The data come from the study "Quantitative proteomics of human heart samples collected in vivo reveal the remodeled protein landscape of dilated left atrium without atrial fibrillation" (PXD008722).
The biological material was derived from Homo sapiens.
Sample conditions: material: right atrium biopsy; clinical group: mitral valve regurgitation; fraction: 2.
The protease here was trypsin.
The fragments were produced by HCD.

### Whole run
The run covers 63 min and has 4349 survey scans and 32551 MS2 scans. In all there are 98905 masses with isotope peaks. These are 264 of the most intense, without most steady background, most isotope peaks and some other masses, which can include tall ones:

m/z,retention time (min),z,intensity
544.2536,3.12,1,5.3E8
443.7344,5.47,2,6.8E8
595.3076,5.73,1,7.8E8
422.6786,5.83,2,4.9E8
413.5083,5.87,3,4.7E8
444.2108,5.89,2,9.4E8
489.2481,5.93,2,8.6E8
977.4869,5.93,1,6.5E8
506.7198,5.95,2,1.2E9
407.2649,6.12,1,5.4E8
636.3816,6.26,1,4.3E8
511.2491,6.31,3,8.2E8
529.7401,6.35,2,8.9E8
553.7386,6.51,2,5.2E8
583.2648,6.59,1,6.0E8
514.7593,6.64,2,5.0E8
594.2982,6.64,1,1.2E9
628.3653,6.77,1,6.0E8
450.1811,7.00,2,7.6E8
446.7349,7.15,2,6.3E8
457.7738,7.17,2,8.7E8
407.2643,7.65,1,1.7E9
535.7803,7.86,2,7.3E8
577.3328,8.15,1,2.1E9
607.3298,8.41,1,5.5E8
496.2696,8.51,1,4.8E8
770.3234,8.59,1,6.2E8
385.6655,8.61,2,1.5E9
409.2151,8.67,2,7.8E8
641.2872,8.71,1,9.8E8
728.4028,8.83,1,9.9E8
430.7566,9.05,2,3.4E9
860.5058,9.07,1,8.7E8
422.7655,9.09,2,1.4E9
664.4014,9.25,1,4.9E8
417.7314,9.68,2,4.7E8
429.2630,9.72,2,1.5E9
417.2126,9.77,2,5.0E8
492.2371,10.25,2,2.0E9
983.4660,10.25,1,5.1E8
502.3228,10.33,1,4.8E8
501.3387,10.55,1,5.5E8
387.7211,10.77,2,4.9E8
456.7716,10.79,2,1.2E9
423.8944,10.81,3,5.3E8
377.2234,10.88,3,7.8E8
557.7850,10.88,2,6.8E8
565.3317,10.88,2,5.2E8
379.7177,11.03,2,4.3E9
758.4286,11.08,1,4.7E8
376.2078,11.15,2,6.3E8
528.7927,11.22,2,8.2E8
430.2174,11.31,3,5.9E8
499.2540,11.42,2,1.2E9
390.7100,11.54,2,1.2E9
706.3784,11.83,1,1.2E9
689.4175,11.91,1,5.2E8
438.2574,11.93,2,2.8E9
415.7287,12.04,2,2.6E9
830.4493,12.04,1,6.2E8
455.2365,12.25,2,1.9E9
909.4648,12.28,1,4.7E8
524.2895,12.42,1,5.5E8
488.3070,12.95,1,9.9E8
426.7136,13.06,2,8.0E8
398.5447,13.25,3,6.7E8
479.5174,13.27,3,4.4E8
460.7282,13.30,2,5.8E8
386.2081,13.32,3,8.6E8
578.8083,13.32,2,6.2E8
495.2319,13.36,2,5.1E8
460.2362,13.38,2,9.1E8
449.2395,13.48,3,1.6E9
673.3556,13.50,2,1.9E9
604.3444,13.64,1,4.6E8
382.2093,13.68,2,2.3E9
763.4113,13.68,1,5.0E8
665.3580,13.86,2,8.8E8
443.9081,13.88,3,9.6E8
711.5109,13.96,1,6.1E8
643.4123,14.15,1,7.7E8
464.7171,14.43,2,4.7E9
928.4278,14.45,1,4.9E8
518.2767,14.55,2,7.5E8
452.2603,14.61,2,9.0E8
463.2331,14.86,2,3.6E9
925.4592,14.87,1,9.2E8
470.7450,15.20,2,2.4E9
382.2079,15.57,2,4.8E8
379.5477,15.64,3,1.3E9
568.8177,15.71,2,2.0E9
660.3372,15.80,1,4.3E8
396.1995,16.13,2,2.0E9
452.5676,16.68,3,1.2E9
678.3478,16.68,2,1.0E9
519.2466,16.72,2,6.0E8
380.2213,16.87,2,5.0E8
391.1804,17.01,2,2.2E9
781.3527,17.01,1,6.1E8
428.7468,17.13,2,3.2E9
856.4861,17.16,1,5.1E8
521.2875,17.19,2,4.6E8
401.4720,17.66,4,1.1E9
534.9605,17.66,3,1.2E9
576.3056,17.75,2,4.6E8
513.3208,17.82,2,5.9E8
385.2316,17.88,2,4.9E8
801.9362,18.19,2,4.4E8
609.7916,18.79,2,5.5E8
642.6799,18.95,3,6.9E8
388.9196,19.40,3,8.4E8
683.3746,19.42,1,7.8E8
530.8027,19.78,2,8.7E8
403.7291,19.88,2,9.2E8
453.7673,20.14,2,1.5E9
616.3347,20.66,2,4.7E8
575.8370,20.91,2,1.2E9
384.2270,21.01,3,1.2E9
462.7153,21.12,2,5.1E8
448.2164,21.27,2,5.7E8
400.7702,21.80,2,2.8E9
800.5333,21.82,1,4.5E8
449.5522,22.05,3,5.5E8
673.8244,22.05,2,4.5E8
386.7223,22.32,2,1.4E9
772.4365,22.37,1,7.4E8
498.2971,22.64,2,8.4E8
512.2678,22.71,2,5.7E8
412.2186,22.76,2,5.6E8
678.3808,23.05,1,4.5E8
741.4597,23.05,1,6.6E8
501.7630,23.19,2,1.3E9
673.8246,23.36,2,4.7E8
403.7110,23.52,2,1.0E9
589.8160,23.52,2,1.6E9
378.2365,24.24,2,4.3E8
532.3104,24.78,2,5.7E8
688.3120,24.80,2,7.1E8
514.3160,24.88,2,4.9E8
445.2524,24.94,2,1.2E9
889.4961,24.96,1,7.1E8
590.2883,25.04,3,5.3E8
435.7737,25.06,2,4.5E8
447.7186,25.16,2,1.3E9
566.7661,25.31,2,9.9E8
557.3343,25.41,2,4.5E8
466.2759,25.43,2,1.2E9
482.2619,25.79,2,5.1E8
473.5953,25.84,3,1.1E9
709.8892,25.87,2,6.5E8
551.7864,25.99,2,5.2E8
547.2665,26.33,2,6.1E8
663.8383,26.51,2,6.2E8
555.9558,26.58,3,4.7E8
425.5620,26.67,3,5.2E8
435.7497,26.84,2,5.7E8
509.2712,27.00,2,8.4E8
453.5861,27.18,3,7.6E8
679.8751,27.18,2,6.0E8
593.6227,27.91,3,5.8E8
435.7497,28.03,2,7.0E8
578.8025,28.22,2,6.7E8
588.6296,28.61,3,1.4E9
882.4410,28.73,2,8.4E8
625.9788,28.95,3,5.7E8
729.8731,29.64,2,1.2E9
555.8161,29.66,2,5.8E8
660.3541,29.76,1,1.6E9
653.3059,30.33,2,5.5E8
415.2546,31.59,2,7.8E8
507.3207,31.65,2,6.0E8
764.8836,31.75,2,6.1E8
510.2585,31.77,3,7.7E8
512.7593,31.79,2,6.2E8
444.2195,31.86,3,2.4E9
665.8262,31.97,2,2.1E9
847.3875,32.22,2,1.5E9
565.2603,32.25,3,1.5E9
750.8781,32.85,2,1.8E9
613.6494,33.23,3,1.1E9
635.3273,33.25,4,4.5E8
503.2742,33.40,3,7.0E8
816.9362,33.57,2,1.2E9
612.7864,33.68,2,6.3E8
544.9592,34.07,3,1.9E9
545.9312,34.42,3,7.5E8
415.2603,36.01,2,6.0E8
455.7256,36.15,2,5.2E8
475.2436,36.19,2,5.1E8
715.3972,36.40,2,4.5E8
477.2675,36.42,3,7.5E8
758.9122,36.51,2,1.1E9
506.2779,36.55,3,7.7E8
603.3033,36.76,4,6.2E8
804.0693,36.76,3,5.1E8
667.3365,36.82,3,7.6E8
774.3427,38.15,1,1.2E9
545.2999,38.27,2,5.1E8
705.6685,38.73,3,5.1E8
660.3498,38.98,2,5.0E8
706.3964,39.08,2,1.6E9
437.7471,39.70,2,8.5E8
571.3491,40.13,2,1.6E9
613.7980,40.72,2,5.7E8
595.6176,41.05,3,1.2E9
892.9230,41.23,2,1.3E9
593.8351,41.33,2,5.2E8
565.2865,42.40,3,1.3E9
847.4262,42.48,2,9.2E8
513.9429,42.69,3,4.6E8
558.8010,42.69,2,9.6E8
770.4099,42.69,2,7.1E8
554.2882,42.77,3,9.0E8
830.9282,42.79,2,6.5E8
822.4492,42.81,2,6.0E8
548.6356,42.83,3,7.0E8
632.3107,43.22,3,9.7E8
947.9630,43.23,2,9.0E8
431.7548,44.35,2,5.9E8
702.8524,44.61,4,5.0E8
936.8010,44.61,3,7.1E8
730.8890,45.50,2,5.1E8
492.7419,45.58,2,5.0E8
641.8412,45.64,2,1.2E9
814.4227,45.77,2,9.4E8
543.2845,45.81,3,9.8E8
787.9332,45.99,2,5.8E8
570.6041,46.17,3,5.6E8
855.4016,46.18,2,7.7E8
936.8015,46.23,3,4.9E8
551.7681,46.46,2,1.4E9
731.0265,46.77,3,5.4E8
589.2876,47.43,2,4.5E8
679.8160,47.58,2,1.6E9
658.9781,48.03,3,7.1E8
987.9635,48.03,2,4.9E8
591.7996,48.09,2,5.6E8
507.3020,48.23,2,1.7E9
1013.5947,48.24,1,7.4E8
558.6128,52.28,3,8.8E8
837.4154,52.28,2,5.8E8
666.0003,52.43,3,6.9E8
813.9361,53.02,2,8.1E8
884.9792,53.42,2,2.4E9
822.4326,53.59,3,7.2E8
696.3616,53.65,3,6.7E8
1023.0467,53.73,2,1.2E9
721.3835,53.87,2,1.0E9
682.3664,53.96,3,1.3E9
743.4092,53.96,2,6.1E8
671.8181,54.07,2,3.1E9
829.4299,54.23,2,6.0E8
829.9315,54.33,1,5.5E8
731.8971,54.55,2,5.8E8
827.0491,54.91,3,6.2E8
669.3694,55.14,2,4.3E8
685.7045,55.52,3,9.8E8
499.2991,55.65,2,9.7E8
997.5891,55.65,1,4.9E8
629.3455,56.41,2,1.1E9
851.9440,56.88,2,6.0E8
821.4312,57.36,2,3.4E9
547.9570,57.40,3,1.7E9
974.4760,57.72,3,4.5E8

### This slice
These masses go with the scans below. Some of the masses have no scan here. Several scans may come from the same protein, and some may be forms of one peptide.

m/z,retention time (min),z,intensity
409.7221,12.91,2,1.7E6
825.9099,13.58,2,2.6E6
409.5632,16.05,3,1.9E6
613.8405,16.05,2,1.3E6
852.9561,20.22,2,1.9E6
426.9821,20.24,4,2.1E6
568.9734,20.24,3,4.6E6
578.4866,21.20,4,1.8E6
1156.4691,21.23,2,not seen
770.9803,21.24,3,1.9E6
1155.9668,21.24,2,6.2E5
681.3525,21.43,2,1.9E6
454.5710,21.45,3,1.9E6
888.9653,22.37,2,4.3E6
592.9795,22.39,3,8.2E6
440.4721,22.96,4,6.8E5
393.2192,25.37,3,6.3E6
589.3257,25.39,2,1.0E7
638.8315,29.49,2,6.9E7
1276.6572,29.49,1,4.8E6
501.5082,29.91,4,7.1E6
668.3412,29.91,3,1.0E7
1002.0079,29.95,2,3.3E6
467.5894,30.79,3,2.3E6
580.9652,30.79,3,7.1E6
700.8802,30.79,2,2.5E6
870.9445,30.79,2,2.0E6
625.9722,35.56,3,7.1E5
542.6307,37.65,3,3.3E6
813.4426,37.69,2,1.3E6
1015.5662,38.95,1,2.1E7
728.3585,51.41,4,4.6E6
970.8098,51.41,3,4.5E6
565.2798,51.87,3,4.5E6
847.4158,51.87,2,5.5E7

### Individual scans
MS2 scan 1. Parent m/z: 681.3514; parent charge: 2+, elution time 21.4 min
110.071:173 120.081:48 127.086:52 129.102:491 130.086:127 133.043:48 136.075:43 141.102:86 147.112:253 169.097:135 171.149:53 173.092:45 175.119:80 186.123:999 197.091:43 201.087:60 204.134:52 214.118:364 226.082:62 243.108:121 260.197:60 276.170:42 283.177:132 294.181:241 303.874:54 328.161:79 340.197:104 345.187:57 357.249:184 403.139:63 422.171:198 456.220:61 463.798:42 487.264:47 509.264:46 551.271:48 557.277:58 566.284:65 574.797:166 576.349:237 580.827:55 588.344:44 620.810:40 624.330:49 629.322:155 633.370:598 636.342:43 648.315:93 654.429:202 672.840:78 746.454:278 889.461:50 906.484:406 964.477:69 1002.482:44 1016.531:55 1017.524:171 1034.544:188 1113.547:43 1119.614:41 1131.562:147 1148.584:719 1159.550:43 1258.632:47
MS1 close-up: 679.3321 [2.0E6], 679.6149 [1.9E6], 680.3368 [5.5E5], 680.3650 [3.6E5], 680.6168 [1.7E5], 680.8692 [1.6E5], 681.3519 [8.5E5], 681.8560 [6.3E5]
Peak identities: {"y1+": 147.112, "y2+": 294.181, "y5+": 576.349, "y6+": 633.370, "y7+": 746.454, "y8+": 906.484, "y9+": 1034.544, "y10+": 1148.584, "y10++": 574.797, "y11++": 624.330, "b2+": 214.118, "b3+": 328.161, "b4+": 456.220, "y1-H2O+": 129.102, "y1-NH3+": 130.086, "y2-H2O+": 276.170, "y8-NH3+": 889.461, "y9-NH3+": 1017.524, "y9-NH3++": 509.264, "y10-NH3+": 1131.562, "y10-NH3++": 566.284, "b2-NH3+": 197.091, "a2+": 186.123, "prec-NH3++": 672.840, "internal NQ": 243.108, "internal PGK": 283.177, "internal GPGK": 340.197, "internal NQC[Carbamidomethyl]": 403.139, "immonium F": 120.081, "immonium C(cam)": 133.043}
Sequences that fit:
1) NVNQC[Carbamidomethyl]LGPGKFK, 0.99

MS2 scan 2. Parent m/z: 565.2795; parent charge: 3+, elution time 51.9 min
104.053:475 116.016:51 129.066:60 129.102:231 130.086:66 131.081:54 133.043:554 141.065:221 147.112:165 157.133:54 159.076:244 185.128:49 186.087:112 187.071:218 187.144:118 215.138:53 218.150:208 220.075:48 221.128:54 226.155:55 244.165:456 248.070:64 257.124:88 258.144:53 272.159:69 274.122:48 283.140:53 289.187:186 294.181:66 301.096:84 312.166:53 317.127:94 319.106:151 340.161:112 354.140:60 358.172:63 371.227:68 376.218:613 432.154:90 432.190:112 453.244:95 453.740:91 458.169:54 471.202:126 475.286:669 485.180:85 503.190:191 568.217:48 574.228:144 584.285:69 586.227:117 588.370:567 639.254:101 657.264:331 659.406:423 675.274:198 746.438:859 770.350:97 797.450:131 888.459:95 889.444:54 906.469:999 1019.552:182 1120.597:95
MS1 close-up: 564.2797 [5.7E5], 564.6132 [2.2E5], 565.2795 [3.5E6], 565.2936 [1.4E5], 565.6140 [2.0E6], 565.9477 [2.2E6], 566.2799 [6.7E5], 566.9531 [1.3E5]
Peak identities: {"y1+": 147.112, "y2+": 218.150, "y3+": 289.187, "y4+": 376.218, "y5+": 475.286, "y6+": 588.370, "y7+": 659.406, "y8+": 746.438, "y9+": 906.469, "y9++": 453.740, "y10+": 1019.552, "y11+": 1120.597, "b2+": 187.071, "b5+": 432.154, "b6+": 503.190, "b7+": 574.228, "b8+": 675.274, "y1-H2O+": 129.102, "y1-NH3+": 130.086, "y3-NH3+": 272.159, "y9-H2O+": 888.459, "y9-NH3+": 889.444, "b6-H2O+": 485.180, "b8-H2O+": 657.264, "b9-H2O+": 770.350, "a2+": 159.076, "internal GA": 129.066, "internal AI-CO": 157.133, "internal AI": 185.128, "internal GGA": 186.087, "internal TI-CO": 187.144, "internal TI": 215.138, "internal C[Carbamidomethyl]S-CO": 220.075, "internal C[Carbamidomethyl]S": 248.070, "internal GGAA": 257.124, "internal VSA": 258.144, "internal IC[Carbamidomethyl]": 274.122, "internal C[Carbamidomethyl]SA-H2O": 301.096, "internal MGGA": 317.127, "internal C[Carbamidomethyl]SA": 319.106, "internal SAIV": 371.227, "internal IC[Carbamidomethyl]SA": 432.190, "immonium M": 104.053, "immonium C(cam)": 133.043}
Sequences that fit:
1) ADMGGAATIC[Carbamidomethyl]SAIVSAAK, 0.99

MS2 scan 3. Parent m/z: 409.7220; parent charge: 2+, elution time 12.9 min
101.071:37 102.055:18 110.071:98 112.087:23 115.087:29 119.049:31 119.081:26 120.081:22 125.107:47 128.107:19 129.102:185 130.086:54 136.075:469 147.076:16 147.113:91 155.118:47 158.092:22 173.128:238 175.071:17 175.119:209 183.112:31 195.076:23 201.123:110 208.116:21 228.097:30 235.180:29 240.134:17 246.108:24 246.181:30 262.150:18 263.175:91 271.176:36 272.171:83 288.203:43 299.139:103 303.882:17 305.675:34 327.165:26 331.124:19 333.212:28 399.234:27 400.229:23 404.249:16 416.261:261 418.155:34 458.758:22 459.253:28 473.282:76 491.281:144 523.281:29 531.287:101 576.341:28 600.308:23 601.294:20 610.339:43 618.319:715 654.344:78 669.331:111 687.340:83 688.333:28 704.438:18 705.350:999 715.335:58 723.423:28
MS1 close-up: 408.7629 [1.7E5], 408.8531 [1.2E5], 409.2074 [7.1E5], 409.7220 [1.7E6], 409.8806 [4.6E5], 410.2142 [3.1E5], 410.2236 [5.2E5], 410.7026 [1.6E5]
Peak identities: {"y1+": 175.119, "y2+": 288.203, "y3+": 416.261, "y4+": 531.287, "y5+": 618.319, "y6+": 705.350, "b2+": 201.123, "y1-NH3+": 158.092, "y2-NH3+": 271.176, "y3-NH3+": 399.234, "y5-H2O+": 600.308, "y5-NH3+": 601.294, "y6-H2O+": 687.340, "b2-H2O+": 183.112, "a2+": 173.128, "internal SS-CO": 147.076, "internal SS": 175.071, "internal SDQ": 331.124, "internal SSDQ": 418.155, "immonium Q": 101.071, "immonium R-NH3": 112.087}
Sequences that fit:
1) LSSDQIR, 0.99

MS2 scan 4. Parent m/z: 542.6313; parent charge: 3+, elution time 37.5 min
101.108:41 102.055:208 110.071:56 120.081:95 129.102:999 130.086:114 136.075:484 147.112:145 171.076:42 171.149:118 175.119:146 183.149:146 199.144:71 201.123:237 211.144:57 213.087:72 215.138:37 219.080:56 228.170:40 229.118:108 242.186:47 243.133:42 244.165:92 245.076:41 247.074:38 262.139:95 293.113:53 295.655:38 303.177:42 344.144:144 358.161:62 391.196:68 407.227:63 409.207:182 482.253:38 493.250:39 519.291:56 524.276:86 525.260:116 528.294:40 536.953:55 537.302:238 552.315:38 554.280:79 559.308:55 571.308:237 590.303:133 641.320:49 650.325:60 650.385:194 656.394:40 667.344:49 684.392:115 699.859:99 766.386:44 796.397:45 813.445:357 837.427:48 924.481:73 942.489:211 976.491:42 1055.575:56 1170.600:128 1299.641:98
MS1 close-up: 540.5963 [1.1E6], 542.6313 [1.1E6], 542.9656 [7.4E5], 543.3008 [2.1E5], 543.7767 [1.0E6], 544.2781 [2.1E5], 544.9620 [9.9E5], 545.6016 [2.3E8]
Peak identities: {"y1+": 147.112, "y2+": 262.139, "y3+": 409.207, "y4+": 537.302, "y5+": 650.385, "y7+": 942.489, "y8+": 1055.575, "y8++": 528.294, "y9+": 1170.600, "y10+": 1299.641, "y10++": 650.325, "y11++": 699.859, "b2+": 228.170, "b5+": 571.308, "b6+": 684.392, "b8+": 976.491, "y1-H2O+": 129.102, "y1-NH3+": 130.086, "y3-H2O+": 391.196, "y4-H2O+": 519.291, "y7-H2O+": 924.481, "y10-H2O++": 641.320, "b2-NH3+": 211.144, "b5-NH3+": 554.280, "a1+": 101.108, "a6+": 656.394, "prec-NH3+++": 536.953, "prec++": 813.445, "internal VV-CO": 171.149, "internal VV": 199.144, "internal VE-CO": 201.123, "internal IE-CO": 215.138, "internal VE": 229.118, "internal LK": 242.186, "internal IE": 243.133, "internal ED": 245.076, "internal EY": 293.113, "internal VED": 344.144, "internal EDI": 358.161, "internal YLKF": 552.315, "immonium E": 102.055, "immonium F": 120.081, "immonium Y": 136.075}
Sequences that fit:
1) KVVEDIEYLKFDK, 0.99

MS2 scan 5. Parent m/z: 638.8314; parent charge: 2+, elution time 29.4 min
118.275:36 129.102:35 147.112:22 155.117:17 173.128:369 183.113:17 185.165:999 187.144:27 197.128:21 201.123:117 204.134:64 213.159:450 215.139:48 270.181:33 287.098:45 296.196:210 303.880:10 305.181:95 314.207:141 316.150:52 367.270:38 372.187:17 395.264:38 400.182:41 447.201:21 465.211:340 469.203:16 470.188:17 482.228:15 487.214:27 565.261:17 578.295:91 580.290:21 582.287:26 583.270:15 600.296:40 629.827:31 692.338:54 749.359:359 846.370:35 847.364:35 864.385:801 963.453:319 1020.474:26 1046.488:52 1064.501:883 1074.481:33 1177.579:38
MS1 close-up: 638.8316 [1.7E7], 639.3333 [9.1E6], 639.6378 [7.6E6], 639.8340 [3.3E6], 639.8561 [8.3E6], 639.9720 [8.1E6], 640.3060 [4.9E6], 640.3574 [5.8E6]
Peak identities: {"y1+": 147.112, "y2+": 204.134, "y3+": 305.181, "y4+": 465.211, "y5+": 578.295, "y6+": 692.338, "y7+": 749.359, "y8+": 864.385, "y9+": 963.453, "y9++": 482.228, "y10+": 1064.501, "y11+": 1177.579, "b2+": 213.159, "b3+": 314.207, "y1-H2O+": 129.102, "y4-H2O+": 447.201, "y8-H2O+": 846.370, "y8-NH3+": 847.364, "y10-H2O+": 1046.488, "y11-H2O++": 580.290, "b3-H2O+": 296.196, "b4-H2O+": 395.264, "a2+": 185.165, "prec-H2O++": 629.827, "internal TV-CO": 173.128, "internal TV-H2O": 183.113, "internal IT-CO": 187.144, "internal IT-H2O": 197.128, "internal TV": 201.123, "internal IT": 215.139, "internal DGN": 287.098, "internal TVD": 316.150, "internal DGNI": 400.182}
Sequences that fit:
1) VITVDGNIC[Carbamidomethyl]TGK, 0.99

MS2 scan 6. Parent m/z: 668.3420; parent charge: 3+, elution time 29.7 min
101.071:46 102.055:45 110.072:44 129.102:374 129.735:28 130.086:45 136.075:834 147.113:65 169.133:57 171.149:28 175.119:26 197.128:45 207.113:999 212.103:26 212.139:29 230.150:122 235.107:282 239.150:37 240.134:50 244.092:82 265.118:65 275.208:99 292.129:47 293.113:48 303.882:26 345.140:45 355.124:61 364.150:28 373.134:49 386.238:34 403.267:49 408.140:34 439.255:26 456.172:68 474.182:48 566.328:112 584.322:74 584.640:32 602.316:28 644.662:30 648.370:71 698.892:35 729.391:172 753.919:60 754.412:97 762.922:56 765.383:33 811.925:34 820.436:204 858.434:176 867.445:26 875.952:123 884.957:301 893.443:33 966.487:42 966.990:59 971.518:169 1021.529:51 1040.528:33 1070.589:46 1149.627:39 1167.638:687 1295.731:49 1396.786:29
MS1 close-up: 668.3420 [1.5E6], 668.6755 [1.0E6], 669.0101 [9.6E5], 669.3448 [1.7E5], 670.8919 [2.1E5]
Peak identities: {"y1+": 147.113, "y2+": 275.208, "y3+": 403.267, "y4+": 566.328, "y5+": 729.391, "y6+": 858.434, "y7+": 971.518, "y8+": 1070.589, "y9+": 1167.638, "y9++": 584.322, "y10+": 1295.731, "y10++": 648.370, "y11+": 1396.786, "y11++": 698.892, "y12++": 762.922, "y13++": 820.436, "y14++": 884.957, "y15++": 966.487, "y15+++": 644.662, "b2+": 235.107, "b3+": 364.150, "y1-H2O+": 129.102, "y1-NH3+": 130.086, "y3-NH3+": 386.238, "y9-H2O+": 1149.627, "y12-H2O++": 753.919, "y12-NH3++": 754.412, "y13-NH3++": 811.925, "y14-H2O++": 875.952, "a2+": 207.113, "internal PV-CO": 169.133, "internal PV": 197.128, "internal TK-H2O": 212.139, "internal TK": 230.150, "internal DQ": 244.092, "internal YE-CO": 265.118, "internal YQ": 292.129, "internal YE": 293.113, "internal DQT": 345.140, "internal EDQ-H2O": 355.124, "internal EDQ": 373.134, "internal YED": 408.140, "internal PVLE": 439.255, "internal EYY": 456.172, "internal EDQT": 474.182, "internal PVLEY": 602.316, "internal PVLEYY": 765.383, "immonium Q": 101.071, "immonium E": 102.055, "immonium Y": 136.075, "y15++ isotope": 966.990}
Sequences that fit:
1) AYEDQTKPVLEYYQKK, 0.99

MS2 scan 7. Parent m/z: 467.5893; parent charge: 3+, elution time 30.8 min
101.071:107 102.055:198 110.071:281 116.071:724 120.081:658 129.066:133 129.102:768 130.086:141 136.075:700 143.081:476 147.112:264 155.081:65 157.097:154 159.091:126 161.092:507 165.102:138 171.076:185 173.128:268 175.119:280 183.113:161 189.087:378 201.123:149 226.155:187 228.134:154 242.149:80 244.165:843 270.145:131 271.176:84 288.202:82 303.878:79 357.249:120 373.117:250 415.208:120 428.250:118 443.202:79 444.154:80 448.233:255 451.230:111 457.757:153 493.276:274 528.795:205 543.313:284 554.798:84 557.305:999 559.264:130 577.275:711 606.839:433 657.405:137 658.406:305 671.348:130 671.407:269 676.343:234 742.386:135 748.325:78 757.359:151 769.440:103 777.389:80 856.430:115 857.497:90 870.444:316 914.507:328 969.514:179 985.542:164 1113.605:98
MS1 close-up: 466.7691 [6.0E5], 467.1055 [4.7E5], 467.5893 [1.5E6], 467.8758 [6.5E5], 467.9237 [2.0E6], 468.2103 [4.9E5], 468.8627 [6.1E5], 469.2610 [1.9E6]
Peak identities: {"y1+": 147.112, "y2+": 244.165, "y3+": 357.249, "y5+": 543.313, "y6+": 671.407, "y8+": 914.507, "y8++": 457.757, "y9+": 985.542, "y9++": 493.276, "y10++": 528.795, "y11+": 1113.605, "y11++": 557.305, "y12++": 606.839, "b2+": 189.087, "y1-H2O+": 129.102, "y1-NH3+": 130.086, "y2-H2O+": 226.155, "b2-H2O+": 171.076, "b3-H2O+": 270.145, "a2+": 161.092, "internal VGA": 228.134, "internal KGEL": 428.250, "immonium E": 102.055, "immonium W": 159.091}
Sequences that fit:
1) STVGAAGWKGELPK, 0.99

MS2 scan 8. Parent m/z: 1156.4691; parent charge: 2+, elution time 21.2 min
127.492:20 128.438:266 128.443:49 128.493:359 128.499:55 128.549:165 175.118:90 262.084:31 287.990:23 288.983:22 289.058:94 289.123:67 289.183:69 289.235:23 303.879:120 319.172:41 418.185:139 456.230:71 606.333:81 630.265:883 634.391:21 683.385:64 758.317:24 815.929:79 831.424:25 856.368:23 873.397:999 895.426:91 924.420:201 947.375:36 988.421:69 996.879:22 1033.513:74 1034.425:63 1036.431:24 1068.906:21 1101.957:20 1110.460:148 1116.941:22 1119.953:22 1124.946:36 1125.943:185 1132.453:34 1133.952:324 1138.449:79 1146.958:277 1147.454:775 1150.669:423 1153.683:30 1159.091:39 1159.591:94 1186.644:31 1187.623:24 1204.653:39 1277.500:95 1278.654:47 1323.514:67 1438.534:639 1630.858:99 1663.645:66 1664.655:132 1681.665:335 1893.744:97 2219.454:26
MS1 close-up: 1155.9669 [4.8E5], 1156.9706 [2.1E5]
Peak identities: {"y1+": 175.118, "y3+": 319.172, "y4+": 456.230, "y8+": 873.397, "y9+": 988.421, "y11+": 1277.500, "y14+": 1681.665, "y16+": 1893.744, "y16++": 947.375, "b2+": 262.084, "b3+": 418.185, "b5+": 630.265, "b6+": 758.317, "b8+": 1034.425, "b10+": 1323.514, "b11+": 1438.534, "b16++": 996.879, "b18++": 1068.906, "y8-NH3+": 856.368, "y14-H2O+": 1663.645, "prec-H2O++": 1146.958, "prec-NH3++": 1147.454, "y14-H2O+ isotope": 1664.655}
Sequences that fit:
1) TC[Carbamidomethyl]RPDQFEC[Carbamidomethyl]EDGSC[Carbamidomethyl]IHGSR selected as M+1, 0.99

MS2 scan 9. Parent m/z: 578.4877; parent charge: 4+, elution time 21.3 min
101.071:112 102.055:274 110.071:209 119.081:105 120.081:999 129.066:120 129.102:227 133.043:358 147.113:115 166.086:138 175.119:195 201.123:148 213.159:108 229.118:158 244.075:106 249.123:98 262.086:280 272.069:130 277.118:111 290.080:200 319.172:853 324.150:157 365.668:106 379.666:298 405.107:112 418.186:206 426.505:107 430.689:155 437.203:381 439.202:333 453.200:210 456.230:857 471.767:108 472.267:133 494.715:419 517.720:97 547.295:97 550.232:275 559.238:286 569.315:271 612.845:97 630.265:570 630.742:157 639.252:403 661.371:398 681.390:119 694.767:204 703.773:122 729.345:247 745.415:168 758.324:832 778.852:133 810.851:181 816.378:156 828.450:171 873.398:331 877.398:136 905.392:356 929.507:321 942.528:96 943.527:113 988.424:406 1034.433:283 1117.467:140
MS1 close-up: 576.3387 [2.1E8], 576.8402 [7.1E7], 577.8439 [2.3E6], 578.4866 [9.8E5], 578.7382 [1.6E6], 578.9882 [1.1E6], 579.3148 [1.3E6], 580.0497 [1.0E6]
Peak identities: {"y1+": 175.119, "y3+": 319.172, "y4+": 456.230, "y5+": 569.315, "y6+": 729.345, "y7+": 816.378, "y8+": 873.398, "y8++": 437.203, "y9+": 988.424, "y9++": 494.715, "y10+": 1117.467, "y10++": 559.238, "y11++": 639.252, "y11+++": 426.505, "y12++": 703.773, "b2+": 262.086, "b3+": 418.186, "b5+": 630.265, "b6+": 758.324, "b6++": 379.666, "b7+": 905.392, "b7++": 453.200, "b8+": 1034.433, "b8++": 517.720, "y4-NH3+": 439.202, "y10-H2O++": 550.232, "y11-NH3++": 630.742, "y12-H2O++": 694.767, "b2-H2O+": 244.075, "a7+": 877.398, "internal FE-CO": 249.123, "internal EC[Carbamidomethyl]-H2O": 272.069, "internal FE": 277.118, "internal EC[Carbamidomethyl]": 290.080, "internal C[Carbamidomethyl]ED": 405.107, "immonium Q": 101.071, "immonium E": 102.055, "immonium H": 110.071, "immonium F": 120.081, "immonium C(cam)": 133.043}
Sequences that fit:
1) TC[Carbamidomethyl]RPDQFEC[Carbamidomethyl]EDGSC[Carbamidomethyl]IHGSR, 0.99

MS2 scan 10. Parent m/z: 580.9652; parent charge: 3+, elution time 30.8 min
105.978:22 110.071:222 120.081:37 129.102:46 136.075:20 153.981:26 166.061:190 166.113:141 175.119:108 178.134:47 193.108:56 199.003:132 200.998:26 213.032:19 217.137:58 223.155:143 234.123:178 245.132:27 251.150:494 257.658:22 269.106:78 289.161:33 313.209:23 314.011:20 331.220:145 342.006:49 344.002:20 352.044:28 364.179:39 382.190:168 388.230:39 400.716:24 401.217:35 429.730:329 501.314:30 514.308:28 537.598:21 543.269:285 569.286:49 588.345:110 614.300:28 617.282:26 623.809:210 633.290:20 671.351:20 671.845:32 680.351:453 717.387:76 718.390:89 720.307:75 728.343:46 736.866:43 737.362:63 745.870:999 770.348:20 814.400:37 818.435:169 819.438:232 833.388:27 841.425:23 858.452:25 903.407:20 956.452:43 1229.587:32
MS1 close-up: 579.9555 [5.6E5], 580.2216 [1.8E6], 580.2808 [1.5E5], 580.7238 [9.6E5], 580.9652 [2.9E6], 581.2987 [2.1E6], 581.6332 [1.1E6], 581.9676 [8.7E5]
Peak identities: {"y1+": 175.119, "y2+": 331.220, "y2++": 166.113, "y7+": 858.452, "y7++": 429.730, "y11++": 623.809, "y12++": 680.351, "y13++": 745.870, "y14++": 814.400, "y14+++": 543.269, "b2+": 251.150, "b3+": 382.190, "y2-H2O+": 313.209, "y5-NH3+": 614.300, "y6-NH3+": 728.343, "y7-NH3+": 841.425, "y8-NH3+": 956.452, "y11-NH3+": 1229.587, "y12-H2O++": 671.351, "y13-H2O++": 736.866, "y13-NH3++": 737.362, "b3-H2O+": 364.179, "a2+": 223.155, "internal ML-CO": 217.137, "internal ML": 245.132, "internal HM": 269.106, "immonium H": 110.071}
Sequences that fit:
1) LHMLSSVDLNGQDRR, 0.99

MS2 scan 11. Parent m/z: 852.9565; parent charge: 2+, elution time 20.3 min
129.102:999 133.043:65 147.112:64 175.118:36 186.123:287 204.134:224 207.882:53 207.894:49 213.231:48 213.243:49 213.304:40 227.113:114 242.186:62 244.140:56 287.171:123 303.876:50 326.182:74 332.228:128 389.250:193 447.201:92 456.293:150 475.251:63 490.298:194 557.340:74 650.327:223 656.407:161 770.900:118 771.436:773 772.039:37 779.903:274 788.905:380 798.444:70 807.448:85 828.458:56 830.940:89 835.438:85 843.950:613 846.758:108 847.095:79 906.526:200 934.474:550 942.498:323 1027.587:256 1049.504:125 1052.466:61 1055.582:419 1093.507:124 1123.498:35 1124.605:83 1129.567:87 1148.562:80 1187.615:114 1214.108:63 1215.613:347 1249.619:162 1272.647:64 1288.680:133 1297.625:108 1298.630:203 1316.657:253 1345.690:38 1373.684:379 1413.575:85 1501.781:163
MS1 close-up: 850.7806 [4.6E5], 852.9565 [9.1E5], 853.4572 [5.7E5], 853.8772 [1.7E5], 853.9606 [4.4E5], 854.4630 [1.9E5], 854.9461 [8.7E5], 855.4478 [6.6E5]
Peak identities: {"y1+": 147.112, "y2+": 204.134, "y3+": 332.228, "y4+": 389.250, "y5+": 490.298, "y6+": 650.327, "y9+": 934.474, "y10+": 1049.504, "y11+": 1148.562, "y12+": 1249.619, "b2+": 244.140, "b4+": 456.293, "b5+": 557.340, "b6+": 656.407, "b7+": 771.436, "b8+": 828.458, "b9+": 942.498, "b10+": 1055.582, "b11+": 1215.613, "b12+": 1316.657, "b13+": 1373.684, "b14+": 1501.781, "b15++": 779.903, "y1-H2O+": 129.102, "y2-H2O+": 186.123, "b2-NH3+": 227.113, "b3-NH3+": 326.182, "b15-H2O++": 770.900, "a10+": 1027.587, "a11+": 1187.615, "a13+": 1345.690, "prec-H2O++": 843.950, "internal TGK": 287.171, "internal C[Carbamidomethyl]TGK": 447.201, "immonium C(cam)": 133.043}
Sequences that fit:
1) SRVITVDGNIC[Carbamidomethyl]TGKGK, 0.99

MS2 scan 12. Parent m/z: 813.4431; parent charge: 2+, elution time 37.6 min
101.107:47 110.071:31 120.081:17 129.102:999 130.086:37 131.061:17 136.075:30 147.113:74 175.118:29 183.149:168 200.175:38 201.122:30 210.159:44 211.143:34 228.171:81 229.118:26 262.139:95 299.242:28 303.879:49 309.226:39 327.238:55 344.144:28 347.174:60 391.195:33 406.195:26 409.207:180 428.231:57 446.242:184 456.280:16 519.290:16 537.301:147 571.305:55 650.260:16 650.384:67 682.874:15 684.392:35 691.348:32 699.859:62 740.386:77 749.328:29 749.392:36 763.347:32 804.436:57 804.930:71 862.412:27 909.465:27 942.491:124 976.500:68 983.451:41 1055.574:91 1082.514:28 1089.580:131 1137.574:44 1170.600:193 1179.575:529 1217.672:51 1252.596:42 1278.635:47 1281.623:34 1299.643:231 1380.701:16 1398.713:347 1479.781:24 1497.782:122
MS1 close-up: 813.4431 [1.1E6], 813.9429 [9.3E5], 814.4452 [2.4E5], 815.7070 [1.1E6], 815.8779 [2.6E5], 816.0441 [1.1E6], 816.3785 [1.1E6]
Same neutral mass as scan 4, at another charge and at about the same time. Shared peaks include that scan's y3+, y4+, y5+, y7+, y8+, y9+, y10+ and y11++.
Peak identities: {"y1+": 147.113, "y2+": 262.139, "y3+": 409.207, "y4+": 537.301, "y5+": 650.384, "y7+": 942.491, "y8+": 1055.574, "y9+": 1170.600, "y10+": 1299.643, "y11+": 1398.713, "y11++": 699.859, "y12+": 1497.782, "y12++": 749.392, "b2+": 228.171, "b3+": 327.238, "b4+": 456.280, "b5+": 571.305, "b6+": 684.392, "b8+": 976.500, "b9+": 1089.580, "b10+": 1217.672, "b11++": 682.874, "b12+": 1479.781, "b12++": 740.386, "y1-H2O+": 129.102, "y1-NH3+": 130.086, "y3-H2O+": 391.195, "y4-H2O+": 519.290, "y10-H2O+": 1281.623, "y11-H2O+": 1380.701, "y11-NH3++": 691.348, "b2-H2O+": 210.159, "b2-NH3+": 211.143, "b3-H2O+": 309.226, "a1+": 101.107, "a2+": 200.175, "a3+": 299.242, "prec-H2O++": 804.436, "prec-NH3++": 804.930, "internal VE-CO": 201.122, "internal VE": 229.118, "internal VED": 344.144, "internal IEY": 406.195, "immonium F": 120.081, "immonium Y": 136.075}
Sequences that fit:
1) KVVEDIEYLKFDK, 0.99

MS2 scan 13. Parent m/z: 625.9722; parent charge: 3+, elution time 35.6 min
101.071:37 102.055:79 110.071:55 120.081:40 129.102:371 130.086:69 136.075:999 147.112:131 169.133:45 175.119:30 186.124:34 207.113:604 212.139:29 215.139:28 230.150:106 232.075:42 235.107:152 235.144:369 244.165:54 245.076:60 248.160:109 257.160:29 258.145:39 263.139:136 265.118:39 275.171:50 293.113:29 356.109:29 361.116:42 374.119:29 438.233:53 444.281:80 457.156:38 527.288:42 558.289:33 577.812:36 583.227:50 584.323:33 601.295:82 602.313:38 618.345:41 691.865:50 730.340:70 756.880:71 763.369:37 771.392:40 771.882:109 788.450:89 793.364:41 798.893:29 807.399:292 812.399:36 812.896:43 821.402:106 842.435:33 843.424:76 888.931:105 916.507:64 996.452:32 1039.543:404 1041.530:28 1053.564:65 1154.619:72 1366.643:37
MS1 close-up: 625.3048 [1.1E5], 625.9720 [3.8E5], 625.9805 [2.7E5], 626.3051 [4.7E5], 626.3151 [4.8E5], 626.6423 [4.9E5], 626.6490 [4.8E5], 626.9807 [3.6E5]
Against scan 6, this peptide measures about 127.11 Da lighter. Shared peaks include that scan's b2+ and y1+. Moved by the same mass, divided by the ion's charge: that scan's y13++ to 756.880 (y12++ here), y14++ to 821.402 (y13++ here).
Peak identities: {"y1+": 147.112, "y2+": 275.171, "y3+": 438.233, "y4+": 601.295, "y5+": 730.340, "y6+": 843.424, "y8+": 1039.543, "y9++": 584.323, "y12++": 756.880, "y13++": 821.402, "b2+": 235.107, "y1-H2O+": 129.102, "y1-NH3+": 130.086, "y2-H2O+": 257.160, "y2-NH3+": 258.145, "y13-H2O++": 812.399, "y13-NH3++": 812.896, "a2+": 207.113, "internal TK-H2O": 212.139, "internal TK": 230.150, "internal ED": 245.076, "internal YE-CO": 265.118, "internal YE": 293.113, "internal EDQ[Deamidated]-H2O": 356.109, "internal EDQ[Deamidated]": 374.119, "internal PVLEY": 602.313, "immonium Q": 101.071, "immonium E": 102.055, "immonium Y": 136.075}
Sequences that fit:
1) AYEDQ[Deamidated]TKPVLEYYQK, 0.95

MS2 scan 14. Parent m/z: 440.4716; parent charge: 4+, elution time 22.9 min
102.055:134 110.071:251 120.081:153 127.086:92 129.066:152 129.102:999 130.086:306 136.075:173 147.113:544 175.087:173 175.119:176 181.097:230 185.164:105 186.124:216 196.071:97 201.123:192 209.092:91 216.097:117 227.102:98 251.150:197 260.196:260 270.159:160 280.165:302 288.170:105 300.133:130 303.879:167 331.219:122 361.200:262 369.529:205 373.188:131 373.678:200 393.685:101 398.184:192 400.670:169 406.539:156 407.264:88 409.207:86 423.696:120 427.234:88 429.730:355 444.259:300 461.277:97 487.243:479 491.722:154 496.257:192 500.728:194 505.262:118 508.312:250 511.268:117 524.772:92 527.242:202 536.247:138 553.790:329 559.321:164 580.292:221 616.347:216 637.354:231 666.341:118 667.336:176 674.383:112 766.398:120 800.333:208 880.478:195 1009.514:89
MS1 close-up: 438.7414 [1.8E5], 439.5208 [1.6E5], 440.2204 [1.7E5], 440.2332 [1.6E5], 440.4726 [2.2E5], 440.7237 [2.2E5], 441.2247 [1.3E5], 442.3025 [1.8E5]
Peak identities: {"y1+": 175.119, "y2+": 331.219, "y6++": 373.188, "y7++": 429.730, "y8++": 487.243, "y10++": 580.292, "b2+": 251.150, "b3+": 398.184, "b4+": 511.268, "immonium H": 110.071}
Sequences that fit:
1) LHM[Oxidation]LSSVDLNGQDRR selected as M+2, 0.90

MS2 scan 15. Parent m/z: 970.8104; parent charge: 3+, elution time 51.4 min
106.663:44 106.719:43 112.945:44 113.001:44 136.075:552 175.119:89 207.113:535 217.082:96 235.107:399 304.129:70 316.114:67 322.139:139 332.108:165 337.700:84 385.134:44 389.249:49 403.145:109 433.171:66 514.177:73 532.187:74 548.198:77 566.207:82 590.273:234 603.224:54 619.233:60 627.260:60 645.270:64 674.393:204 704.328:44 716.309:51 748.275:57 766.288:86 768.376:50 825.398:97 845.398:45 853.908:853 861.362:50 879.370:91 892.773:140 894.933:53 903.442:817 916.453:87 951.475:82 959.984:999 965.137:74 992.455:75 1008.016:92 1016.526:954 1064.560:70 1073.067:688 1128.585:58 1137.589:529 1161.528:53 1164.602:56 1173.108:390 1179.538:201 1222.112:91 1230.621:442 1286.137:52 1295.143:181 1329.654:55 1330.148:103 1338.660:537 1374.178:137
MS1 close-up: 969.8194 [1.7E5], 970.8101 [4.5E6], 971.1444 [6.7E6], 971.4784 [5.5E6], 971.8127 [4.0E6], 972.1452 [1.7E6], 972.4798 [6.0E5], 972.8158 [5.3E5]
Peak identities: {"y1+": 175.119, "y3+": 389.249, "y5+": 674.393, "y5++": 337.700, "y9+": 1179.538, "y9++": 590.273, "y11++": 704.328, "y12++": 768.376, "y13++": 825.398, "y14++": 853.908, "y15++": 903.442, "y16++": 959.984, "y17++": 1016.526, "y18++": 1073.067, "y19++": 1137.589, "y20++": 1173.108, "y21++": 1230.621, "y22++": 1295.143, "y23++": 1338.660, "y23+++": 892.773, "y24++": 1374.178, "y24+++": 916.453, "b2+": 235.107, "b3+": 322.139, "b5+": 566.207, "b7+": 766.288, "b8+": 879.370, "b9+": 992.455, "y9-H2O+": 1161.528, "y14-NH3++": 845.398, "y15-NH3++": 894.933, "y16-NH3++": 951.475, "y17-NH3++": 1008.016, "y18-NH3++": 1064.560, "y19-H2O++": 1128.585, "y20-NH3++": 1164.602, "y21-NH3++": 1222.112, "y22-H2O++": 1286.137, "y23-H2O++": 1329.654, "y23-NH3++": 1330.148, "b3-H2O+": 304.129, "b4-H2O+": 433.171, "b5-H2O+": 548.198, "b6-H2O+": 619.233, "b7-H2O+": 748.275, "b8-H2O+": 861.362, "a2+": 207.113, "prec-NH3+++": 965.137, "internal SE": 217.082, "internal EDA": 316.114, "internal SED": 332.108, "internal ASED": 403.145, "immonium Y": 136.075}
Sequences that fit:
1) YASEDAELLLVGNKLDC[Carbamidomethyl]ETDREITR, 0.99

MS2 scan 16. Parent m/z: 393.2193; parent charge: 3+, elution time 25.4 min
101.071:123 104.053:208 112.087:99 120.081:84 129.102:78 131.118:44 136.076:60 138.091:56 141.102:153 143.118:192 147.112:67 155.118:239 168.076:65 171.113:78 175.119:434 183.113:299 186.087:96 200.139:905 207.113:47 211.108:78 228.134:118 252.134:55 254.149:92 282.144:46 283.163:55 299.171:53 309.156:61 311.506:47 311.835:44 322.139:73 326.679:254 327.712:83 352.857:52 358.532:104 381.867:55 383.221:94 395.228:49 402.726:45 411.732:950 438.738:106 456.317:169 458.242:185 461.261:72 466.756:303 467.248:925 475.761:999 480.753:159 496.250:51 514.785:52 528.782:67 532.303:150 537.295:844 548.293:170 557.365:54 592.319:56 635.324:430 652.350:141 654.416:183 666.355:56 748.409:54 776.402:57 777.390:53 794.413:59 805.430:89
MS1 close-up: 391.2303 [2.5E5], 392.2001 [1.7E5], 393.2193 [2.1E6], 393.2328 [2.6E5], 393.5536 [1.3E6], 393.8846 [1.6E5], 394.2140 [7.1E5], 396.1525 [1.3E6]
Peak identities: {"y1+": 175.119, "y4++": 283.163, "y5+": 652.350, "y5++": 326.679, "y6++": 383.221, "y7++": 411.732, "y8++": 475.761, "y9++": 532.303, "b2+": 228.134, "y3-NH3+": 461.261, "y4-NH3+": 548.293, "y5-NH3+": 635.324, "y6-NH3+": 748.409, "y7-NH3+": 805.430, "y7-H2O++": 402.726, "y8-H2O++": 466.756, "y8-NH3++": 467.248, "b2-NH3+": 211.108, "a2+": 200.139, "internal GI-CO": 143.118, "internal GI": 171.113, "internal QG": 186.087, "internal LQG": 299.171, "internal SSF": 322.139, "immonium Q": 101.071, "immonium R-NH3": 112.087, "immonium F": 120.081}
Sequences that fit:
1) NLQGISSFRR, 0.99

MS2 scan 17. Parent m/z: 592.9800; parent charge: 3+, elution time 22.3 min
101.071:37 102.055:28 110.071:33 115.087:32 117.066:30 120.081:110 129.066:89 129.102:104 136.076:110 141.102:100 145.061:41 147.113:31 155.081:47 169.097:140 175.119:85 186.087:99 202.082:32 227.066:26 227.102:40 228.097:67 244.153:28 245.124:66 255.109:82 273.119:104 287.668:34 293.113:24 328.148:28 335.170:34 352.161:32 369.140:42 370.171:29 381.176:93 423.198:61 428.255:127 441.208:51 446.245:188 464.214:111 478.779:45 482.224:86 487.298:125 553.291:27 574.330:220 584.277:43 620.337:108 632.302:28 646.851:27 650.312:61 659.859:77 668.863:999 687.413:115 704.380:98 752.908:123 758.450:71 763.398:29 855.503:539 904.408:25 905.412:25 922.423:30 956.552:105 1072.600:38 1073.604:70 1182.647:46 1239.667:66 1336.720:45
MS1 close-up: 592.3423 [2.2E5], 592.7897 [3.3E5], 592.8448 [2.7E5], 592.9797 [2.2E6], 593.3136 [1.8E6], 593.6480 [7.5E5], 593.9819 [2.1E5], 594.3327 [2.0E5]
Peak identities: {"y1+": 175.119, "y4+": 487.298, "y4++": 244.153, "y5+": 574.330, "y5++": 287.668, "y6+": 687.413, "y7+": 758.450, "y8+": 855.503, "y8++": 428.255, "y9+": 956.552, "y9++": 478.779, "y11+": 1182.647, "y12+": 1239.667, "y12++": 620.337, "y13+": 1336.720, "y13++": 668.863, "y14++": 704.380, "y15++": 752.908, "b2+": 129.066, "b3+": 186.087, "b4+": 273.119, "b5+": 370.171, "b6+": 441.208, "b11+": 922.423, "y13-H2O++": 659.859, "b4-H2O+": 255.109, "b5-H2O+": 352.161, "b6-H2O+": 423.198, "b11-H2O+": 904.408, "a2+": 101.071, "a4+": 245.124, "internal GS-CO": 117.066, "internal PA-CO": 141.102, "internal GS": 145.061, "internal PG": 155.081, "internal PA": 169.097, "internal GGS": 202.082, "internal PE": 227.102, "internal PET": 328.148, "internal PGPE": 381.176, "internal PGPET": 482.224, "immonium E": 102.055, "b11-H2O+ isotope": 905.412}
Sequences that fit:
1) AGGSPAPGPETPAISPSKR, 0.99

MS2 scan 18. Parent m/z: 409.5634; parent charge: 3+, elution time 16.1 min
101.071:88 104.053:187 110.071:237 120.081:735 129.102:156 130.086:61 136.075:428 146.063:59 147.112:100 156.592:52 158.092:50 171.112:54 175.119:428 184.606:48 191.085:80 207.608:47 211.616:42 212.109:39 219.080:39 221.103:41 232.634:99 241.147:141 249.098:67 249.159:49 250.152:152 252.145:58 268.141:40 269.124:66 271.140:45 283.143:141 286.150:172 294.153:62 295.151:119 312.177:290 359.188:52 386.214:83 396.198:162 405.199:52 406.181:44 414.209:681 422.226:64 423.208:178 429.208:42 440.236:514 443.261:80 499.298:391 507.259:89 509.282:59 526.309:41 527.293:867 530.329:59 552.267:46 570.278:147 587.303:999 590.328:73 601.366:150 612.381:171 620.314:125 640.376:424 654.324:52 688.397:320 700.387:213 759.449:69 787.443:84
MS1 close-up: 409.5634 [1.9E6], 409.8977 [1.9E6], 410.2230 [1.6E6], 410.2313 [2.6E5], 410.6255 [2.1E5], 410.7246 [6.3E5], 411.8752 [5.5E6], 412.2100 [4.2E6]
Peak identities: {"y1+": 175.119, "y2+": 312.177, "y2++": 156.592, "y3+": 440.236, "y4+": 587.303, "y4++": 294.153, "y5+": 700.387, "b2+": 286.150, "b3+": 414.209, "b3++": 207.608, "b4+": 527.293, "b5+": 640.376, "b6+": 787.443, "y1-NH3+": 158.092, "y2-NH3+": 295.151, "y3-H2O+": 422.226, "y3-NH3+": 423.208, "y3-NH3++": 212.109, "y4-NH3+": 570.278, "b2-H2O+": 268.141, "b2-NH3+": 269.124, "b3-H2O+": 396.198, "b4-H2O+": 509.282, "a3+": 386.214, "a4+": 499.298, "a5+": 612.381, "a6+": 759.449, "immonium Q": 101.071, "immonium H": 110.071, "immonium F": 120.081}
Sequences that fit:
1) ERQILFQHR, 0.99

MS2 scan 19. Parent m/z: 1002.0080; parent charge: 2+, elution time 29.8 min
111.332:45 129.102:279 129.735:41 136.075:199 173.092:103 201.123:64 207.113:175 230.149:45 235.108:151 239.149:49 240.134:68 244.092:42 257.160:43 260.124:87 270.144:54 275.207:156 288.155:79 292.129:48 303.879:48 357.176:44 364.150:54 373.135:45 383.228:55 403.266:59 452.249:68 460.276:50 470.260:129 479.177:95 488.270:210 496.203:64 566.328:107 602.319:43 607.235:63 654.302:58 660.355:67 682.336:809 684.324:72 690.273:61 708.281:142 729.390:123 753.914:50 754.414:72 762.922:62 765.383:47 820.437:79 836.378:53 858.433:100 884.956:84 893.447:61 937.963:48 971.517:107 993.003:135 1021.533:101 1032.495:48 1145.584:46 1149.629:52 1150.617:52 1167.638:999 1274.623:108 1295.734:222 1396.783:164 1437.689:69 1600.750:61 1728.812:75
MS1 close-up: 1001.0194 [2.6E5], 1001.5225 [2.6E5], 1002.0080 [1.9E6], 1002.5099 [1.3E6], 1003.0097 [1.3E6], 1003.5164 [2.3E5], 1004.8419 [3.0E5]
The same neutral mass as scan 6, at another charge and at about the same time. Shared peaks include that scan's y6+, y7+, y9+, y10+, y11+, y12++, y13++ and y14++.
Peak identities: {"y2+": 275.207, "y3+": 403.266, "y4+": 566.328, "y5+": 729.390, "y6+": 858.433, "y7+": 971.517, "y9+": 1167.638, "y10+": 1295.734, "y11+": 1396.783, "y12++": 762.922, "y13++": 820.437, "y14++": 884.956, "b2+": 235.108, "b3+": 364.150, "b4+": 479.177, "b5+": 607.235, "b6+": 708.281, "b7+": 836.378, "b9+": 1032.495, "b10+": 1145.584, "b11+": 1274.623, "b12+": 1437.689, "b13+": 1600.750, "b14+": 1728.812, "y1-H2O+": 129.102, "y9-H2O+": 1149.629, "y9-NH3+": 1150.617, "y12-H2O++": 753.914, "y12-NH3++": 754.414, "b6-H2O+": 690.273, "a2+": 207.113, "prec-H2O++": 993.003, "internal TK": 230.149, "internal DQ": 244.092, "internal QK": 257.160, "internal YQ": 292.129, "internal EDQ": 373.135, "internal PVLEY": 602.319, "internal PVLEYY": 765.383, "immonium Y": 136.075}
Sequences that fit:
1) AYEDQTKPVLEYYQKK, 0.99

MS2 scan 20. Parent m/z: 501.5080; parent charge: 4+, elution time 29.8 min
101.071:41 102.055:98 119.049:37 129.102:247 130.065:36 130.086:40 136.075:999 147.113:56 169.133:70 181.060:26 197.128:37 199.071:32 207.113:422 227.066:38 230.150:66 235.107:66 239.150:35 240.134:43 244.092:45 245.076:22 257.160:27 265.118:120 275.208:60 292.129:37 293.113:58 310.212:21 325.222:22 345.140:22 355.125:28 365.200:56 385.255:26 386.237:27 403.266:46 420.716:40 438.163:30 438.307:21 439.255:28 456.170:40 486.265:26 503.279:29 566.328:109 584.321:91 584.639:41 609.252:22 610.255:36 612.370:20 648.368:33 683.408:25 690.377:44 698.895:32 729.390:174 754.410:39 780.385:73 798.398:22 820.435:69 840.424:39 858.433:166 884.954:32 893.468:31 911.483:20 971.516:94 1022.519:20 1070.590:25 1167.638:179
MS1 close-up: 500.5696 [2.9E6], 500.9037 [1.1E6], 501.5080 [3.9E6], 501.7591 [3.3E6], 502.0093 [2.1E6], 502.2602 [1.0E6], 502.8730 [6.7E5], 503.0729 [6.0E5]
Same neutral mass as scan 6, at another charge and at about the same time. Recurring here: that scan's y7+, y8+, y9+, y9++, y10++, y11++, y13++ and y14++.
Peak identities: {"y1+": 147.113, "y2+": 275.208, "y3+": 403.266, "y4+": 566.328, "y5+": 729.390, "y5++": 365.200, "y6+": 858.433, "y7+": 971.516, "y7++": 486.265, "y8+": 1070.590, "y9+": 1167.638, "y9++": 584.321, "y10++": 648.368, "y11++": 698.895, "y13++": 820.435, "y14++": 884.954, "b2+": 235.107, "y1-H2O+": 129.102, "y1-NH3+": 130.086, "y3-H2O+": 385.255, "y3-NH3+": 386.237, "y6-H2O+": 840.424, "y6-H2O++": 420.716, "y11-NH3++": 690.377, "y12-NH3++": 754.410, "a2+": 207.113, "internal PV-CO": 169.133, "internal PV": 197.128, "internal ED-H2O": 227.066, "internal TK": 230.150, "internal DQ": 244.092, "internal ED": 245.076, "internal QK": 257.160, "internal YE-CO": 265.118, "internal YQ": 292.129, "internal YE": 293.113, "internal PVL": 310.212, "internal KPV": 325.222, "internal DQT": 345.140, "internal KPVL": 438.307, "internal PVLE": 439.255, "immonium Q": 101.071, "immonium E": 102.055, "immonium Y": 136.075}
Sequences that fit:
1) AYEDQTKPVLEYYQKK, 0.99

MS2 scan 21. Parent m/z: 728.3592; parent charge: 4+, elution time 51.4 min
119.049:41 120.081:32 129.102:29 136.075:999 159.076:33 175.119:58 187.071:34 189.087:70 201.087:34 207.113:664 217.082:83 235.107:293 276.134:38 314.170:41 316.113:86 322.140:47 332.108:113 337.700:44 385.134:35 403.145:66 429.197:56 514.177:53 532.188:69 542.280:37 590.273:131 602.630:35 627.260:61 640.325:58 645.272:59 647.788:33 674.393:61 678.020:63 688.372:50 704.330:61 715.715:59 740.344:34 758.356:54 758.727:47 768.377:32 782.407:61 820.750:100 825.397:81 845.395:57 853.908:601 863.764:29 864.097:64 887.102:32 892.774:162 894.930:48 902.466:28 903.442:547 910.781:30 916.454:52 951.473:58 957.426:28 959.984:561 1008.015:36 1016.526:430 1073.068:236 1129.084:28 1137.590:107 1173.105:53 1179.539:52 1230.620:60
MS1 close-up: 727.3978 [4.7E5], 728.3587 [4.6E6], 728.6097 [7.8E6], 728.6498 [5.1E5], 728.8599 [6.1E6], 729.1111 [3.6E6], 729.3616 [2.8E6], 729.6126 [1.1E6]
The same neutral mass as scan 15, at another charge and at about the same time. The peaks in common include scan 15's y16++, y17++, y18++, y19++, y20++, y21++, y23+++ and y24+++.
Peak identities: {"y1+": 175.119, "y5+": 674.393, "y5++": 337.700, "y9+": 1179.539, "y9++": 590.273, "y10++": 647.788, "y11++": 704.330, "y12++": 768.377, "y13++": 825.397, "y14++": 853.908, "y15++": 903.442, "y15+++": 602.630, "y16++": 959.984, "y16+++": 640.325, "y17++": 1016.526, "y17+++": 678.020, "y18++": 1073.068, "y18+++": 715.715, "y19++": 1137.590, "y19+++": 758.727, "y20++": 1173.105, "y20+++": 782.407, "y21++": 1230.620, "y21+++": 820.750, "y22+++": 863.764, "y23+++": 892.774, "y24+++": 916.454, "b2+": 235.107, "b3+": 322.140, "y14-NH3++": 845.395, "y15-NH3++": 894.930, "y16-NH3++": 951.473, "y17-NH3++": 1008.015, "y19-NH3++": 1129.084, "a2+": 207.113, "internal AS": 159.076, "internal DA": 187.071, "internal SE-CO": 189.087, "internal AE": 201.087, "internal SE": 217.082, "internal AEL": 314.170, "internal EDA": 316.113, "internal SED": 332.108, "internal ASED": 403.145, "internal DAEL": 429.197, "immonium Y": 136.075, "y22+++ isotope": 864.097}
Sequences that fit:
1) YASEDAELLLVGNKLDC[Carbamidomethyl]ETDREITR, 0.99

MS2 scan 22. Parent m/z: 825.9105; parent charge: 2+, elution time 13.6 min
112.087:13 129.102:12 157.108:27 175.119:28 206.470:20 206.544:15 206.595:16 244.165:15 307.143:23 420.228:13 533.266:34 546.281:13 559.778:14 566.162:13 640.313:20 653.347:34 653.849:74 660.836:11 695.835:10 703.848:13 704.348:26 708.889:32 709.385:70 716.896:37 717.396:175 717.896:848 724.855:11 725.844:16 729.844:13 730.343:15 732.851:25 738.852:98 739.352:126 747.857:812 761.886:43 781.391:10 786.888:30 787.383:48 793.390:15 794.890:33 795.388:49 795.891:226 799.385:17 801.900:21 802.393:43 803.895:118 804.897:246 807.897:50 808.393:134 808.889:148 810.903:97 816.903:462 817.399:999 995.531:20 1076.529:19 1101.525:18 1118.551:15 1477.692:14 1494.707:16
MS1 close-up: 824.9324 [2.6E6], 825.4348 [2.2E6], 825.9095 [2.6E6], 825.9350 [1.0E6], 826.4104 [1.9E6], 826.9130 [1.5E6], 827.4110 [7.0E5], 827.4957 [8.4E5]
Peak identities: {"y1+": 175.119, "y5+": 533.266, "y15+": 1494.707, "y15++": 747.857, "b11+": 1118.551, "b11++": 559.778, "b15++": 738.852, "y1-H2O+": 157.108, "y15-NH3+": 1477.692, "b11-NH3+": 1101.525, "b15-H2O++": 729.844, "b15-NH3++": 730.343, "prec-H2O++": 816.903, "prec-NH3++": 817.399, "immonium R-NH3": 112.087, "b15++ isotope": 739.352}
Sequences that fit:
1) RMFGGPGTASRPSSSR, 0.60
2) none of these, 0.40

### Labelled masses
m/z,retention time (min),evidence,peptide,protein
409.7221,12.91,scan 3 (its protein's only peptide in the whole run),LSSDQIR,LPIN3 (rests on one peptide)
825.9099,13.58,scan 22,RMFGGPGTASRPSSSR (uncertain),"VIM, if the peptide is right"
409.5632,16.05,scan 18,ERQILFQHR,UFL1
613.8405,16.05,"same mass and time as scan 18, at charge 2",ERQILFQHR,UFL1
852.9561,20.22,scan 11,SRVITVDGNIC[Carbamidomethyl]TGKGK,NDUFA10
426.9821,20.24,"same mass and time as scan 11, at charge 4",SRVITVDGNIC[Carbamidomethyl]TGKGK,NDUFA10
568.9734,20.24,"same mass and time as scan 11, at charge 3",SRVITVDGNIC[Carbamidomethyl]TGKGK,NDUFA10
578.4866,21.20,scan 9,TC[Carbamidomethyl]RPDQFEC[Carbamidomethyl]EDGSC[Carbamidomethyl]IHGSR,VLDLR
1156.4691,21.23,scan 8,TC[Carbamidomethyl]RPDQFEC[Carbamidomethyl]EDGSC[Carbamidomethyl]IHGSR selected as M+1,VLDLR
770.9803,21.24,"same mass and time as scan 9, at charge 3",TC[Carbamidomethyl]RPDQFEC[Carbamidomethyl]EDGSC[Carbamidomethyl]IHGSR,VLDLR
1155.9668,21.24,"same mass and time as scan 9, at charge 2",TC[Carbamidomethyl]RPDQFEC[Carbamidomethyl]EDGSC[Carbamidomethyl]IHGSR,VLDLR
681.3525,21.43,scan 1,NVNQC[Carbamidomethyl]LGPGKFK,VLDLR
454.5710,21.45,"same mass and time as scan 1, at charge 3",NVNQC[Carbamidomethyl]LGPGKFK,VLDLR
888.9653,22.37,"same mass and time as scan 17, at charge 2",AGGSPAPGPETPAISPSKR,DUT
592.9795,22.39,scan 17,AGGSPAPGPETPAISPSKR,DUT
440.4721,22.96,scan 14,LHM[Oxidation]LSSVDLNGQDRR selected as M+2,VLDLR
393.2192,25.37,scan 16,NLQGISSFRR,COL6A2
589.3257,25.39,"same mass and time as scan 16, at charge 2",NLQGISSFRR,COL6A2
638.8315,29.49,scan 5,VITVDGNIC[Carbamidomethyl]TGK,NDUFA10
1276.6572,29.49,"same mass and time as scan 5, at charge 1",VITVDGNIC[Carbamidomethyl]TGK,NDUFA10
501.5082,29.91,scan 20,AYEDQTKPVLEYYQKK,AK3
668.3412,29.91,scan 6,AYEDQTKPVLEYYQKK,AK3
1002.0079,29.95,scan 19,AYEDQTKPVLEYYQKK,AK3
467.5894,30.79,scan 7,STVGAAGWKGELPK,DUT
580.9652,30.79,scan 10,LHMLSSVDLNGQDRR,VLDLR
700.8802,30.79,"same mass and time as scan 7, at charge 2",STVGAAGWKGELPK,DUT
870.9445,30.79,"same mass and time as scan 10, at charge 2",LHMLSSVDLNGQDRR,VLDLR
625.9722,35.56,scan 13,AYEDQ[Deamidated]TKPVLEYYQK,AK3
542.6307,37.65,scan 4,KVVEDIEYLKFDK,NDUFA10
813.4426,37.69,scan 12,KVVEDIEYLKFDK,NDUFA10
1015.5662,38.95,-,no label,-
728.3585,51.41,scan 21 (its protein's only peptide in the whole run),YASEDAELLLVGNKLDC[Carbamidomethyl]ETDREITR,RAB12 (rests on one peptide)
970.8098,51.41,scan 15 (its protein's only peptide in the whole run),YASEDAELLLVGNKLDC[Carbamidomethyl]ETDREITR,RAB12 (rests on one peptide)
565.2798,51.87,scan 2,ADMGGAATIC[Carbamidomethyl]SAIVSAAK,LAP3
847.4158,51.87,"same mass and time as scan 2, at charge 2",ADMGGAATIC[Carbamidomethyl]SAIVSAAK,LAP3

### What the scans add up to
- Scans 1, 8, 9, 10 and 14: 3 peptides of Very low-density lipoprotein receptor (VLDLR, P98155). These scans cover residues 277-295, 314-325 and 621-635 of its 873 residues.
- Scans 4, 5, 11 and 12: 3 peptides of NADH dehydrogenase [ubiquinone] 1 alpha subcomplex subunit 10, mitochondrial (NDUFA10, O95299). These scans cover residues 57-72 and 268-280 of its 355 residues.
- Scans 6, 13, 19 and 20: 2 peptides of GTP:AMP phosphotransferase AK3, mitochondrial (AK3, Q9UIJ7). These scans cover residues 175-190 of its 227 residues.
- Scans 7 and 17: 2 peptides of Deoxyuridine 5'-triphosphate nucleotidohydrolase, mitochondrial (DUT, P33316). These scans cover residues 71-103 of its 252 residues.